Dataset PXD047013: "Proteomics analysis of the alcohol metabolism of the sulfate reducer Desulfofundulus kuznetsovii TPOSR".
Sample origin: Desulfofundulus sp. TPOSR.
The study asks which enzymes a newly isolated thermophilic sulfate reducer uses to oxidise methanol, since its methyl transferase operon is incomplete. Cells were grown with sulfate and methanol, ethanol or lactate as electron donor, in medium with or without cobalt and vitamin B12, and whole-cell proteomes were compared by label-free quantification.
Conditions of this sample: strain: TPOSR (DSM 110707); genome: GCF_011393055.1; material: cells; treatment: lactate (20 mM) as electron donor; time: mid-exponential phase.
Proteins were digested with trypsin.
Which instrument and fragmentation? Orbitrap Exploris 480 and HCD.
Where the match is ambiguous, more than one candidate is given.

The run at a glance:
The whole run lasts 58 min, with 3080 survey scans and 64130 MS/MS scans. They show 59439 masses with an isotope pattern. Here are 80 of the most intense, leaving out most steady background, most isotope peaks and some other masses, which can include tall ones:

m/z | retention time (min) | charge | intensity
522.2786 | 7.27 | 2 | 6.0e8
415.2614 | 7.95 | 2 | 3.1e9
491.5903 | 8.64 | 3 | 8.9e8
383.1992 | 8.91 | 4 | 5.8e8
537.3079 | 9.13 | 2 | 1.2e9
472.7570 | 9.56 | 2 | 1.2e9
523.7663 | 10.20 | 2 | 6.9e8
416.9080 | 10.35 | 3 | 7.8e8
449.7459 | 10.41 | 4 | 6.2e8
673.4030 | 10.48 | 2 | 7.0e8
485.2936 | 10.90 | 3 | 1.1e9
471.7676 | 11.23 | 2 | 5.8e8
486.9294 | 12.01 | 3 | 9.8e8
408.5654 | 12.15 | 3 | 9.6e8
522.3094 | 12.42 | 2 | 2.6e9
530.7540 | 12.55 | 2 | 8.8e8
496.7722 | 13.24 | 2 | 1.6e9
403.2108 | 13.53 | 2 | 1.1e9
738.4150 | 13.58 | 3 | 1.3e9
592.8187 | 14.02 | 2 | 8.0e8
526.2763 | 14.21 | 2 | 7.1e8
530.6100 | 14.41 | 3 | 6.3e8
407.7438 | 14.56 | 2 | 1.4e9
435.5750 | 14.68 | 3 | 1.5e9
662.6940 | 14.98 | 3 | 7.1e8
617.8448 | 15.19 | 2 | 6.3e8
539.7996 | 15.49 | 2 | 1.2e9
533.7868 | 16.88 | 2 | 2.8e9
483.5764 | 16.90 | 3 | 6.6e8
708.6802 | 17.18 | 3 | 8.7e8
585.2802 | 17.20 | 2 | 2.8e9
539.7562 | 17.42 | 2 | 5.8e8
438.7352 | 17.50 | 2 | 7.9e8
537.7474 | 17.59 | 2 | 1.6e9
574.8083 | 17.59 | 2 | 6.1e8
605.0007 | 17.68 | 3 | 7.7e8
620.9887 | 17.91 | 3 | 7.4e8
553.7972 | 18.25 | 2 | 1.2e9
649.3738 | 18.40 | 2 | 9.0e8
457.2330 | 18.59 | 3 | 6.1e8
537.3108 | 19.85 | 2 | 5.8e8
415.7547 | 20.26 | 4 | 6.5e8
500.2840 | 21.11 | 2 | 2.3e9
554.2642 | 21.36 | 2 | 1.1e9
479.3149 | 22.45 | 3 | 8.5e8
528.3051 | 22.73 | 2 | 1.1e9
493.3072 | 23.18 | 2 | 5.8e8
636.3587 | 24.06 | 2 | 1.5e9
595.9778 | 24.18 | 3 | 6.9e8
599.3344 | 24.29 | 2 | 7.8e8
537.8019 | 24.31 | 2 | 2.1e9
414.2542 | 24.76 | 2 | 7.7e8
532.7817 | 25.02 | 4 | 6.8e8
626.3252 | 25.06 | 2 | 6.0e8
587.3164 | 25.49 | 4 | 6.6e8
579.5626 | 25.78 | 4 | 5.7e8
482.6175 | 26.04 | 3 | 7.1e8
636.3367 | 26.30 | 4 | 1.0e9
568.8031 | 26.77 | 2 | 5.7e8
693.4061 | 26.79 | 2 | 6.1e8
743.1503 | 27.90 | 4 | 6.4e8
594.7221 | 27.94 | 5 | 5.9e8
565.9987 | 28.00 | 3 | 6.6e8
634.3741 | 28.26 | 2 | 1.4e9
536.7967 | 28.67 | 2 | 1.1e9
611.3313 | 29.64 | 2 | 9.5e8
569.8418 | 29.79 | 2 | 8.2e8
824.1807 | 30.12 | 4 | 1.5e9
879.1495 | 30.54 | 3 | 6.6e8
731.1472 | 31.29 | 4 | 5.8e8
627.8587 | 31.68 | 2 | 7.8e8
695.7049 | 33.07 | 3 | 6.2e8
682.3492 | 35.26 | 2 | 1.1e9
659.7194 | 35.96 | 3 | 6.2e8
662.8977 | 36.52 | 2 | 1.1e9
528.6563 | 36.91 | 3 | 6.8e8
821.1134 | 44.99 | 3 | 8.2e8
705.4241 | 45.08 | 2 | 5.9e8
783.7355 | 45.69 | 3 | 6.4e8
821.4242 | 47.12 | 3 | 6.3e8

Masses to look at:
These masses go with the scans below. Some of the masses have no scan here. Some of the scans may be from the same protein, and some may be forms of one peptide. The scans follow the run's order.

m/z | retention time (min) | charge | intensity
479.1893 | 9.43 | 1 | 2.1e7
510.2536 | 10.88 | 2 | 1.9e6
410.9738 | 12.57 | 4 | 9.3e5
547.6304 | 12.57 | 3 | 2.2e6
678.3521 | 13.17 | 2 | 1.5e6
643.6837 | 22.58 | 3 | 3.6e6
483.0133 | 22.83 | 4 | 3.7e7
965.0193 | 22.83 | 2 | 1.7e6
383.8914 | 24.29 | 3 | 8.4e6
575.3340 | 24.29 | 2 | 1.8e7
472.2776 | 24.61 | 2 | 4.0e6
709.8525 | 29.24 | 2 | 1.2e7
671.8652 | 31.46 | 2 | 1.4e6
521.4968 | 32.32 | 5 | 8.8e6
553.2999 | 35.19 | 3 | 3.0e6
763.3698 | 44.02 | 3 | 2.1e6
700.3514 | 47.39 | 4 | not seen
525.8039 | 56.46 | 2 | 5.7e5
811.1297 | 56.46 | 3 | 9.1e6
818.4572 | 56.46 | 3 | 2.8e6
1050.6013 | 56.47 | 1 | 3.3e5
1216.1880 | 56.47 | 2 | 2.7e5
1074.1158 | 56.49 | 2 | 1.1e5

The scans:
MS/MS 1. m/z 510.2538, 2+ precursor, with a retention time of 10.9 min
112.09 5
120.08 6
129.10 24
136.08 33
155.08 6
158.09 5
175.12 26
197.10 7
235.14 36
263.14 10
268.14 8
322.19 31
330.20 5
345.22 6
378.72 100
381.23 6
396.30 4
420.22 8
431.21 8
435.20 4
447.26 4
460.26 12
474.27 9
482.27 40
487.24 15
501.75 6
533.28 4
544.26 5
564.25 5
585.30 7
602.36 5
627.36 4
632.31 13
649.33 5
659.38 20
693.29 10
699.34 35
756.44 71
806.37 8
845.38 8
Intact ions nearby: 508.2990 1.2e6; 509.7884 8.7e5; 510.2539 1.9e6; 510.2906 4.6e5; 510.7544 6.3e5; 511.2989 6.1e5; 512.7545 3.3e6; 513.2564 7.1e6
ID: GRIEEMER
Est. probability: 0.90
What each peak is: 112.09 [immonium R-NH3] | 158.09 [y1-NH3] | 175.12 [y1] | 197.10 [b2-NH3] | 435.20 [y3] | 564.25 [y4] | 585.30 [b5] | 693.29 [y5] | 806.37 [y6] | 845.38 [b7]
Probable second peptide in the scan: VYPGKEGIR/2 at m/z 509.79, with 263.14 [b2] | 345.22 [y3] | 474.27 [y4] | 659.38 [y6] | 756.44 [y7]

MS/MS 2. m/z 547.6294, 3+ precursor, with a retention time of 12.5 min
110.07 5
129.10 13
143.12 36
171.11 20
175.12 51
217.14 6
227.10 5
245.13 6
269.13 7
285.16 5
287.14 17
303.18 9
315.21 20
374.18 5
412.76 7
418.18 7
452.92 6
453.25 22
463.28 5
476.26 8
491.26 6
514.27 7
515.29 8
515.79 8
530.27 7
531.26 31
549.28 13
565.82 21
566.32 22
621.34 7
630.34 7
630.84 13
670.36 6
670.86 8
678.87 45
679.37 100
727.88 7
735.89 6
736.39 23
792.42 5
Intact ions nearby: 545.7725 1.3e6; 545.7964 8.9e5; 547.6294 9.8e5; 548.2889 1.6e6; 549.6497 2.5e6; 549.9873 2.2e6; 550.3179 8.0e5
ID: GLNPETGVEDKRVAR
Est. probability: 0.99
What each peak is: 143.12 [a2] | 171.11 [b2] | 175.12 [y1] | 285.16 [b3] | 315.21 [y5(2+)] | 452.92 [y12(3+)] | 565.82 [y10(2+)] | 566.32 [y10(2+) iso1] | 621.34 [y11-H2O(2+)] | 630.34 [y11(2+)] | 678.87 [y12(2+)] | 735.89 [y13(2+)]

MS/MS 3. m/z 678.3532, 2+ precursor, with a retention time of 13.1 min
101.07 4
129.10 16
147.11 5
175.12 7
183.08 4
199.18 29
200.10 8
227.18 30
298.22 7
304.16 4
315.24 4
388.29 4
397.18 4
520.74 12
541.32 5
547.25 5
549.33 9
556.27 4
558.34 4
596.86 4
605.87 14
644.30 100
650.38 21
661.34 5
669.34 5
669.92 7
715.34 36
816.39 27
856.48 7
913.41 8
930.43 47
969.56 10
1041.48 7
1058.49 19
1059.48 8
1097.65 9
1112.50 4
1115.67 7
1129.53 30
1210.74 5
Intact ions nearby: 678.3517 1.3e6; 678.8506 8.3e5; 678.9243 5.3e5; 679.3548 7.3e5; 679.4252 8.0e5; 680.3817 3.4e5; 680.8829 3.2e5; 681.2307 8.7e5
ID: LLAQNTAPGGEER
Est. probability: 0.99
What each peak is: 101.07 [immonium Q] | 175.12 [y1] | 199.18 [a2] | 200.10 [internal AQ] | 227.18 [b2] | 298.22 [b3] | 304.16 [y2] | 520.74 [y10-H2O(2+)] | 547.25 [y5] | 644.30 [y6] | 669.34 [precursor-H2O(2+)] | 715.34 [y7] | 816.39 [y8] | 913.41 [y9-NH3] | 930.43 [y9] | 1058.49 [y10] | 1112.50 [y11-NH3] | 1129.53 [y11]

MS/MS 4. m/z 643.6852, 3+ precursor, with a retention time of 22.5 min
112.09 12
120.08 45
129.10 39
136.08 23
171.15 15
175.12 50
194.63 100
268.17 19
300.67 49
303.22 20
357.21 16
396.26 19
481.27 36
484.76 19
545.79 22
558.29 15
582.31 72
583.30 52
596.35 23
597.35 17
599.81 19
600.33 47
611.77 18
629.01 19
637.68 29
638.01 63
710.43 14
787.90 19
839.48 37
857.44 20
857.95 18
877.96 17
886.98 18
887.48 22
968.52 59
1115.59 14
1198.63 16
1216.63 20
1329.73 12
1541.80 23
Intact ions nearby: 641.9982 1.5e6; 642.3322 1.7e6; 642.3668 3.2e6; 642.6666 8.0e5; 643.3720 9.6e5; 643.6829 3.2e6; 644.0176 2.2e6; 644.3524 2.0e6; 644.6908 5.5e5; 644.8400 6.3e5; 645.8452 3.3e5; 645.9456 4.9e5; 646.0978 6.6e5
ID: VVRQNIEEFTLPDGRR
Est. probability: 0.99
What each peak is: 112.09 [immonium R-NH3] | 120.08 [immonium F] | 171.15 [a2] | 175.12 [y1] | 194.63 [y3(2+)] | 300.67 [y5(2+)] | 357.21 [y6(2+)] | 481.27 [y8(2+)] | 484.76 [b8(2+)] | 545.79 [y9(2+)] | 558.29 [b9(2+)] | 582.31 [y5-H2O] | 583.30 [y5-NH3] | 597.35 [b5] | 599.81 [b10-H2O(2+)] | 600.33 [y5] | 637.68 [precursor-H2O(3+)] | 638.01 [precursor-NH3(3+)] | 710.43 [b6] | 787.90 [y13(2+)] | 839.48 [b7] | 857.44 [y14-NH3(2+)] | 877.96 [b15(2+)] | 968.52 [b8] | 1115.59 [b9] | 1198.63 [b10-H2O] | 1216.63 [b10] | 1329.73 [b11] | 1541.80 [b13]

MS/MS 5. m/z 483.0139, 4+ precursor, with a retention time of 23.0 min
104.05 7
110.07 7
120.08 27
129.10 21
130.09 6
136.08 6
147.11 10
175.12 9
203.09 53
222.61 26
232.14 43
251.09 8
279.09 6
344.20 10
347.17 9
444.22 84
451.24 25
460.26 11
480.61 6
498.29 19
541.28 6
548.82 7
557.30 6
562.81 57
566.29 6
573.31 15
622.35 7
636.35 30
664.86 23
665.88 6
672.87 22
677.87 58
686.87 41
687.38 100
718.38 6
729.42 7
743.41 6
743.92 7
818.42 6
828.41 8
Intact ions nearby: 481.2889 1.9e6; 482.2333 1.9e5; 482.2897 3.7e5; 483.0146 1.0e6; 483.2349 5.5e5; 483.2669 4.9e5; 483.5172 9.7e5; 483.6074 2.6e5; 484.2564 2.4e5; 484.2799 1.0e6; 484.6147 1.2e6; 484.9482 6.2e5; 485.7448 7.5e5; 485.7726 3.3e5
ID: RVVRQNIEEFTLPDGR
Est. probability: 0.99
What each peak is: 120.08 [b2-NH3(2+)] | 175.12 [y1] | 222.61 [y4(2+)] | 232.14 [y2] | 347.17 [y3] | 444.22 [y4] | 498.29 [b8(2+)] | 557.30 [y5] | 562.81 [b9(2+)] | 636.35 [b10(2+)] | 677.87 [b11-H2O(2+)] | 686.87 [b11(2+)]

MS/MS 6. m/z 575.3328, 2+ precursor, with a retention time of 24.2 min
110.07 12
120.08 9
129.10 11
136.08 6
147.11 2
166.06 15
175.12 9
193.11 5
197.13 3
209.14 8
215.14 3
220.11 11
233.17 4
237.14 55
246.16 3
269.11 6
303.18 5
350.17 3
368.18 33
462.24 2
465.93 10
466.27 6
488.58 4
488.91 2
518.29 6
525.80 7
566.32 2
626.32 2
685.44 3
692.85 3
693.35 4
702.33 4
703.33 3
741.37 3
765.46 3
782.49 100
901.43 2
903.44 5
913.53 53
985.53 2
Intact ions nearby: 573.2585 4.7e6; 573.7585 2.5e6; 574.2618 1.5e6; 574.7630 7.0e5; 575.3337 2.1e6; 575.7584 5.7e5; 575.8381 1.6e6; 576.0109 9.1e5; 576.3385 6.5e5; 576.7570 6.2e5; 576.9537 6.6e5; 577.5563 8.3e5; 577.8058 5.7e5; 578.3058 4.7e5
ID: VHMPVLNAIR
Est. probability: 0.99
What each peak is: 110.07 [immonium H] | 175.12 [y1] | 197.13 [internal PV] | 209.14 [a2] | 237.14 [b2] | 269.11 [internal HM] | 350.17 [b3-H2O] | 368.18 [b3] | 525.80 [y9(2+)] | 685.44 [y6] | 765.46 [y7-NH3] | 782.49 [y7] | 913.53 [y8]

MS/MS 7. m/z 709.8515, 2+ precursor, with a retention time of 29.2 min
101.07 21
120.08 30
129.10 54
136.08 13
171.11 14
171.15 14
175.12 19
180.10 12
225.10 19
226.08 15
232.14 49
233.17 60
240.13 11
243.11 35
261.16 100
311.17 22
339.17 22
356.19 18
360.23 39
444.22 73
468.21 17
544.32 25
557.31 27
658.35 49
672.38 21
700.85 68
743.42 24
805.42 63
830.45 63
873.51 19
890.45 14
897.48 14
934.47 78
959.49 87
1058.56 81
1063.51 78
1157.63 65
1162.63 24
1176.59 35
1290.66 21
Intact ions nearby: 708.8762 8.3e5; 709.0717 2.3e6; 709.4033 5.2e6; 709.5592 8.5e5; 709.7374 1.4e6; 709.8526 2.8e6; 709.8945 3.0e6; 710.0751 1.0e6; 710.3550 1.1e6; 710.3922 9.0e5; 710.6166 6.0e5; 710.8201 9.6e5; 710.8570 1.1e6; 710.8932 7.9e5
Relative to scan 5, the neutral mass is about 510.34 Da lighter. Recurring here: that scan's y1, y2, y4 and y5.
ID: QNIEEFTLPDGR
Est. probability: 0.99
What each peak is: 101.07 [a1] | 120.08 [immonium F] | 175.12 [y1] | 225.10 [b2-H2O] | 226.08 [b2-NH3] | 232.14 [y2] | 243.11 [b2] | 339.17 [b3-NH3] | 356.19 [b3] | 444.22 [y4] | 468.21 [b4-NH3] | 557.31 [y5] | 658.35 [y6] | 700.85 [precursor-H2O(2+)] | 805.42 [y7] | 934.47 [y8] | 1063.51 [y9] | 1176.59 [y10]

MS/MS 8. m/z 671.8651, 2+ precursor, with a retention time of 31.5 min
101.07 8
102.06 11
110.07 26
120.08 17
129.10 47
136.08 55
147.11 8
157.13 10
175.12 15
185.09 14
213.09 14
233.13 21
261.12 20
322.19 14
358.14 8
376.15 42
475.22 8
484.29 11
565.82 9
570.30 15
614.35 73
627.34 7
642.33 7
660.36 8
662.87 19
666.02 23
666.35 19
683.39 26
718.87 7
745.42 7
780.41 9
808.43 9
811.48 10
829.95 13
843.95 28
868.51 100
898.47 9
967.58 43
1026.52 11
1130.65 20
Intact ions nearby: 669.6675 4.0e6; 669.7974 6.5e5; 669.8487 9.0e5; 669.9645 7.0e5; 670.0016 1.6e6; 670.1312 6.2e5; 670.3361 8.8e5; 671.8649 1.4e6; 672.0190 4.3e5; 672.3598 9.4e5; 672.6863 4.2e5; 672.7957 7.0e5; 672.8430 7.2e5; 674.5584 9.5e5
ID: DPYVGKLTFFR
Est. probability: 0.99
What each peak is: 120.08 [immonium F] | 136.08 [immonium Y] | 175.12 [y1] | 185.09 [a2] | 213.09 [b2] | 233.13 [internal PY-CO] | 261.12 [internal PY] | 322.19 [y2] | 358.14 [b3-H2O] | 376.15 [b3] | 475.22 [b4] | 484.29 [y8(2+)] | 565.82 [y9(2+)] | 570.30 [y4] | 614.35 [y10(2+)] | 642.33 [b6-H2O] | 683.39 [y5] | 811.48 [y6] | 868.51 [y7] | 967.58 [y8] | 1130.65 [y9]

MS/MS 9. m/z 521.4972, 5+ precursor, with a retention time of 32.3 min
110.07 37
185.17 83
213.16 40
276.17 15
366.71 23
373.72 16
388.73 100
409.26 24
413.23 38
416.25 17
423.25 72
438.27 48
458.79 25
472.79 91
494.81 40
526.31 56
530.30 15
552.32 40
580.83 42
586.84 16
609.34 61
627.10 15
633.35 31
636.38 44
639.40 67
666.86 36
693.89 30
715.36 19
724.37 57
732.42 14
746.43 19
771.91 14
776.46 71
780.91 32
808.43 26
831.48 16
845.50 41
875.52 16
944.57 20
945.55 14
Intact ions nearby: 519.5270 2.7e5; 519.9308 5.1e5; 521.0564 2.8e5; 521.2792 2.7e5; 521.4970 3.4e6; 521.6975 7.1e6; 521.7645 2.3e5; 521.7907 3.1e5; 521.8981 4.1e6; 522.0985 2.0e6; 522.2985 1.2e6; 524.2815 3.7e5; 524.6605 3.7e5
ID: VLEIRPHVVIDDGGDLVHLLHTR
Est. probability: 0.99
What each peak is: 110.07 [immonium H] | 185.17 [a2] | 213.16 [b2] | 276.17 [y2] | 388.73 [y6(2+)] | 413.23 [y3] | 423.25 [b7(2+)] | 438.27 [y7(2+)] | 472.79 [b8(2+)] | 494.81 [y8(2+)] | 526.31 [y4] | 552.32 [y9(2+)] | 580.83 [y10(2+)] | 609.34 [y11(2+)] | 636.38 [b11(2+)] | 639.40 [y5] | 666.86 [y12(2+)] | 693.89 [b12(2+)] | 715.36 [y13-H2O(2+)] | 724.37 [y13(2+)] | 771.91 [y14-H2O(2+)] | 776.46 [y6] | 780.91 [y14(2+)] | 808.43 [b15(2+)] | 845.50 [b7] | 875.52 [y7] | 944.57 [b8]

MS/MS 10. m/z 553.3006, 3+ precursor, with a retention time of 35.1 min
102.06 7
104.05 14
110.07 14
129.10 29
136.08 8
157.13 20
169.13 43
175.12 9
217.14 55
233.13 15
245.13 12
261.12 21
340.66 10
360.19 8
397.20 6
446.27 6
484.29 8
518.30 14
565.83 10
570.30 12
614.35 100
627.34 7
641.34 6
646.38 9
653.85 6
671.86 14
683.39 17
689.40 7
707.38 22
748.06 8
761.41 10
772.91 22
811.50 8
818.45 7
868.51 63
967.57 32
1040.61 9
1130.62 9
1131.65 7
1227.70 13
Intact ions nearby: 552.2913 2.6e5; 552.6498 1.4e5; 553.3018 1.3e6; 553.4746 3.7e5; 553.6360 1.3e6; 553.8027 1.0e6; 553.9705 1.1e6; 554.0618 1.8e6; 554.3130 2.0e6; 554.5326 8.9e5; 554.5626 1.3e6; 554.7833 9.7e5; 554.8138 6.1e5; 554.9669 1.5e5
Against scan 8, the neutral mass is about 315.16 Da heavier. Shared peaks include scan 8's y5, y6, y7, y8, y8(2+), y9, y9(2+) and y10(2+).
ID: IMADPYVGKLTFFR
Est. probability: 0.99
What each peak is: 104.05 [immonium M] | 136.08 [immonium Y] | 175.12 [y1] | 217.14 [a2] | 233.13 [internal PY-CO] | 245.13 [b2] | 261.12 [internal PY] | 360.19 [internal PYV] | 484.29 [y8(2+)] | 565.83 [y9(2+)] | 570.30 [y4] | 614.35 [y10(2+)] | 671.86 [y11(2+)] | 683.39 [y5] | 707.38 [y12(2+)] | 772.91 [y13(2+)] | 811.50 [y6] | 868.51 [y7] | 967.57 [y8] | 1130.62 [y9] | 1227.70 [y10]

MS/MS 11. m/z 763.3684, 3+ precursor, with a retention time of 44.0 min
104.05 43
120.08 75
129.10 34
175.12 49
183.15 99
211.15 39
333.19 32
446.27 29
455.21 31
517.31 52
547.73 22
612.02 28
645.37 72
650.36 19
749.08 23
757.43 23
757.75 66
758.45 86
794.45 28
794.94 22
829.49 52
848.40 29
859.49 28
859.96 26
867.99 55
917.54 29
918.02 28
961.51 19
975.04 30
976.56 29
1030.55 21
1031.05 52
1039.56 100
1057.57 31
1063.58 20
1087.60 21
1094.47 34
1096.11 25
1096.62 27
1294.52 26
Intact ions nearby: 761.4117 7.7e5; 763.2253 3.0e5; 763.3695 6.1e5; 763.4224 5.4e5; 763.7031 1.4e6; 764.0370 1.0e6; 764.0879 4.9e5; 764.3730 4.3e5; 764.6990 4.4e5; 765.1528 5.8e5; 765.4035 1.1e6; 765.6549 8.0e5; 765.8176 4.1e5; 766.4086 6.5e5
ID: AGDGHPAEIMDMSFALQALSAR
Est. probability: 0.99
What each peak is: 104.05 [immonium M] | 120.08 [immonium F] | 175.12 [y1] | 333.19 [y3] | 446.27 [y4] | 517.31 [y5] | 547.73 [b11(2+)] | 645.37 [y6] | 758.45 [y7] | 829.49 [y8] | 848.40 [b9] | 976.56 [y9] | 1063.58 [y10] | 1094.47 [b11] | 1294.52 [b13-H2O]

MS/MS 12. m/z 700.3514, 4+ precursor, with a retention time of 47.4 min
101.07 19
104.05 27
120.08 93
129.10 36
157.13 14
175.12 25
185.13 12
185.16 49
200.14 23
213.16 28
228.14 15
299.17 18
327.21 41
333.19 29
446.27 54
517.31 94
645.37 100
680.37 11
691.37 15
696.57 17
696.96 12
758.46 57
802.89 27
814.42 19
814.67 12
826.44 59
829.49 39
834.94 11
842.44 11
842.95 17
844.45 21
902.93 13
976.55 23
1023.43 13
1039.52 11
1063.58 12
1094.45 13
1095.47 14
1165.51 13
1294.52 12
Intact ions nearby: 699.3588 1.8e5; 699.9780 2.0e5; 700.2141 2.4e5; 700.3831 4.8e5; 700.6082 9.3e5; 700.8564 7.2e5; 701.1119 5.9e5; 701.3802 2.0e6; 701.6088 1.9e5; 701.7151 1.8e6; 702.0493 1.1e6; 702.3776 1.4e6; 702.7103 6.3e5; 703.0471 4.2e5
Relative to scan 11, this peptide measures about 510.29 Da heavier. The peaks in common include that scan's y1, y3, y4, y5, y6, y7, y8 and y9. Shifted by that mass, divided by the ion's charge: that scan's b11(2+) to 802.89 (b16(2+) here).
ID: LVNLAAGDGHPAEIMDMSFALQALSAR
Est. probability: 0.90
What each peak is: 101.07 [immonium Q] | 104.05 [immonium M] | 120.08 [immonium F] | 157.13 [internal LA-CO] | 175.12 [y1] | 185.13 [internal LA] | 185.16 [a2] | 200.14 [internal NL-CO] | 213.16 [b2] | 228.14 [internal NL] | 299.17 [internal NLA] | 327.21 [b3] | 333.19 [y3] | 446.27 [y4] | 517.31 [y5] | 645.37 [y6] | 758.46 [y7] | 802.89 [b16(2+)] | 829.49 [y8] | 902.93 [b18-H2O(2+)] | 976.55 [y9]

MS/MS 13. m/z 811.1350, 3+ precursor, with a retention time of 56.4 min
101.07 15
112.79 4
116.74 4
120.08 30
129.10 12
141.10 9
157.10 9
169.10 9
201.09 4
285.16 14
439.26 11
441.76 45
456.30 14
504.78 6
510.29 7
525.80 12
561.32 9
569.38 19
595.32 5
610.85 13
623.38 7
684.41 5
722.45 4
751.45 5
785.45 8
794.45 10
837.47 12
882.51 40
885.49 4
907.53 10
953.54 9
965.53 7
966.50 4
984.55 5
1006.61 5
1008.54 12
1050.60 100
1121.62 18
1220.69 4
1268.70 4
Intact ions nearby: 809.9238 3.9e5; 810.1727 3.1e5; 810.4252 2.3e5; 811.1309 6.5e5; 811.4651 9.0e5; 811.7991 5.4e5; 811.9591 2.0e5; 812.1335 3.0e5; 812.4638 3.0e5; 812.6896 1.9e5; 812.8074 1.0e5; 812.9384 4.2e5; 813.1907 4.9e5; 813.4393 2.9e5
ID: GVQPLLDAIVDFLPAPTDIPAIR
Est. probability: 0.90
What each peak is: 101.07 [immonium Q] | 120.08 [immonium F] | 129.10 [a2] | 141.10 [internal PA-CO] | 157.10 [b2] | 169.10 [internal PA] | 285.16 [b3] | 439.26 [internal PLLD] | 441.76 [y8(2+)] | 456.30 [y4] | 510.29 [internal PLLDA] | 525.80 [y10(2+)] | 569.38 [y5] | 623.38 [internal PLLDAI] | 684.41 [y6] | 785.45 [y7] | 794.45 [b8] | 882.51 [y8] | 907.53 [b9] | 953.54 [y9] | 1006.61 [b10] | 1050.60 [y10] | 1121.62 [b11] | 1268.70 [b12]

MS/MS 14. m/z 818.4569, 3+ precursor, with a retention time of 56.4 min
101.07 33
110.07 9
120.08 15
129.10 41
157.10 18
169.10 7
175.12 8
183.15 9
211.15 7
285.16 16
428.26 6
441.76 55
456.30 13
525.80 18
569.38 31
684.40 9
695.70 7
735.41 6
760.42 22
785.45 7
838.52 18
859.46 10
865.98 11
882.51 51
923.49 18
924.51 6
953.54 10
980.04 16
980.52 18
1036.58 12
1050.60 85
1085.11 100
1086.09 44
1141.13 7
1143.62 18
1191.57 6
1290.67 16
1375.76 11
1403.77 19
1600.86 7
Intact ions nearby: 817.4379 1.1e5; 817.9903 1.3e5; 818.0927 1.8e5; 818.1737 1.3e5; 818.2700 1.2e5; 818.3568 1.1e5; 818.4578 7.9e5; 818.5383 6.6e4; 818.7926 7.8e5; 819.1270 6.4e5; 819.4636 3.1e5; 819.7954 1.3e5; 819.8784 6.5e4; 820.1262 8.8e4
Relative to scan 13, the neutral mass is about 21.97 Da heavier. Shared peaks include scan 13's y5, y6, y7, y8, y8(2+), y9, y10 and y10(2+). Shifted by that mass: that scan's b12 to 1290.67.
ID: GVQPLLDAIVDFLPAPTDIPAIR and a sodium ion in place of a proton (+21.982 Da), position not fixed by the fragments
Est. probability: 0.90
What each peak is: 101.07 [immonium Q] | 120.08 [immonium F] | 129.10 [a2] | 157.10 [b2] | 169.10 [internal PA] | 175.12 [y1] | 183.15 [internal PL-CO] | 211.15 [internal PL] | 285.16 [b3] | 441.76 [y8(2+)] | 456.30 [y4] | 525.80 [y10(2+)] | 569.38 [y5] | 684.40 [y6] | 785.45 [y7] | 865.98 [y16(2+)] | 882.51 [y8] | 923.49 [y17(2+)] | 953.54 [y9] | 980.04 [y18(2+)] | 1036.58 [y19(2+)] | 1050.60 [y10] | 1085.11 [y20(2+)] | 1143.62 [b11] | 1290.67 [b12] | 1375.76 [a13] | 1403.77 [b13]

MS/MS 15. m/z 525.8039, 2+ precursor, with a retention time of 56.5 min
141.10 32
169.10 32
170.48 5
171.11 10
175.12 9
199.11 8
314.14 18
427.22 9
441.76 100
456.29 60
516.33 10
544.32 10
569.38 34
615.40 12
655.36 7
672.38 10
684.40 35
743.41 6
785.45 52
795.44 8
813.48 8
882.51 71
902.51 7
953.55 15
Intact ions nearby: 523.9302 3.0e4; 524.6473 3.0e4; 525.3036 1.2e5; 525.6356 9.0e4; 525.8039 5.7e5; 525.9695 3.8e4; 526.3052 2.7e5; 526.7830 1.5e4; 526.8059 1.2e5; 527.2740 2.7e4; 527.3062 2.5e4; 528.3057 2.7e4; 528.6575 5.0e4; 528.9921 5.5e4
Against scan 13, the neutral mass is about 1380.79 Da lighter. The two peak together, so the shorter may have broken off the longer in the ion source. Shared peaks include that scan's y4, y5, y6, y7, y8, y8(2+) and y9.
ID: PAPTDIPAIR
Est. probability: 0.99
What each peak is: 141.10 [a2] | 169.10 [b2] | 171.11 [internal PT-CO] | 175.12 [y1] | 199.11 [internal PT] | 314.14 [internal PTD] | 427.22 [internal PTDI] | 441.76 [y8(2+)] | 456.29 [y4] | 569.38 [y5] | 684.40 [y6] | 785.45 [y7] | 882.51 [y8] | 953.55 [y9]

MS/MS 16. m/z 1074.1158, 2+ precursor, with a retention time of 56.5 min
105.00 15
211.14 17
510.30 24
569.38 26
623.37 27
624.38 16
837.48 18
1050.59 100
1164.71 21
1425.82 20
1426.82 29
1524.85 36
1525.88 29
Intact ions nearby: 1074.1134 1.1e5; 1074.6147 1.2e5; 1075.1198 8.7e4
Relative to scan 13, the neutral mass is about 284.17 Da lighter. The peaks in common include scan 13's y5 and y10. Shifted by that mass: scan 13's b9 to 623.37 (b6 here).
ID: PLLDAIVDFLPAPTDIPAIR
Est. probability: 0.90
What each peak is: 211.14 [b2] | 510.30 [b5] | 569.38 [y5] | 623.37 [b6] | 837.48 [b8] | 1050.59 [y10] | 1524.85 [y14]

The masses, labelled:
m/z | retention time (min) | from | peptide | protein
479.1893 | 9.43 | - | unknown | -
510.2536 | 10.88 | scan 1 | GRIEEMER | fusA
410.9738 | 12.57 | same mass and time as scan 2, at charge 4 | GLNPETGVEDKRVAR | fusA
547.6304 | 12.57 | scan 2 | GLNPETGVEDKRVAR | fusA
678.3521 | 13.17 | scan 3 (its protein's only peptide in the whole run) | LLAQNTAPGGEER | Anti-sigma factor antagonist (A0A6N7IVA7) (rests on one peptide)
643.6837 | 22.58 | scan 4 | VVRQNIEEFTLPDGRR | ahcY
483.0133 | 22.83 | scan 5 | RVVRQNIEEFTLPDGR | ahcY
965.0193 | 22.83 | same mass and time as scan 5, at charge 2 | RVVRQNIEEFTLPDGR | ahcY
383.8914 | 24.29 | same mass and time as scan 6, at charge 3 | VHMPVLNAIR | ahcY
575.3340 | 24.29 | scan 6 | VHMPVLNAIR | ahcY
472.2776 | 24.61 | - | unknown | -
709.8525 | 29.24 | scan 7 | QNIEEFTLPDGR | ahcY
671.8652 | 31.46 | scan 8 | DPYVGKLTFFR | fusA
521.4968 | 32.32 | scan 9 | VLEIRPHVVIDDGGDLVHLLHTR | ahcY
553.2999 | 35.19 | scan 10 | IMADPYVGKLTFFR | fusA
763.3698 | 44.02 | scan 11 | AGDGHPAEIMDMSFALQALSAR | ahcY
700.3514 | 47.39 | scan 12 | LVNLAAGDGHPAEIMDMSFALQALSAR | ahcY
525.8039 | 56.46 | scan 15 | PAPTDIPAIR | fusA
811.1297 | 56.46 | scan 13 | GVQPLLDAIVDFLPAPTDIPAIR | fusA
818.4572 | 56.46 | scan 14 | GVQPLLDAIVDFLPAPTDIPAIR, carrying a sodium ion in place of a proton (+21.982 Da) at an undetermined site | fusA
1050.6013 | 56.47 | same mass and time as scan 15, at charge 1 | PAPTDIPAIR | fusA
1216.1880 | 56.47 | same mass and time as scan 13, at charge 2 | GVQPLLDAIVDFLPAPTDIPAIR | fusA
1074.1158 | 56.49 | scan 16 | PLLDAIVDFLPAPTDIPAIR | fusA

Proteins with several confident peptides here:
- Scans 1, 2, 8, 10, 13, 14, 15 and 16: 7 peptides of Elongation factor G (fusA, A0A1M6LYS9, Desulfofundulus thermosubterraneus). These scans cover residues 266-303, 315-328 and 627-634 of its 691 residues.
- Scans 4, 5, 6, 7, 9, 11 and 12: 7 peptides of Adenosylhomocysteinase (ahcY, A0A1M6EJK1, Desulfofundulus thermosubterraneus). These scans cover residues 24-33, 114-136, 313-329 and 338-364 of its 417 residues.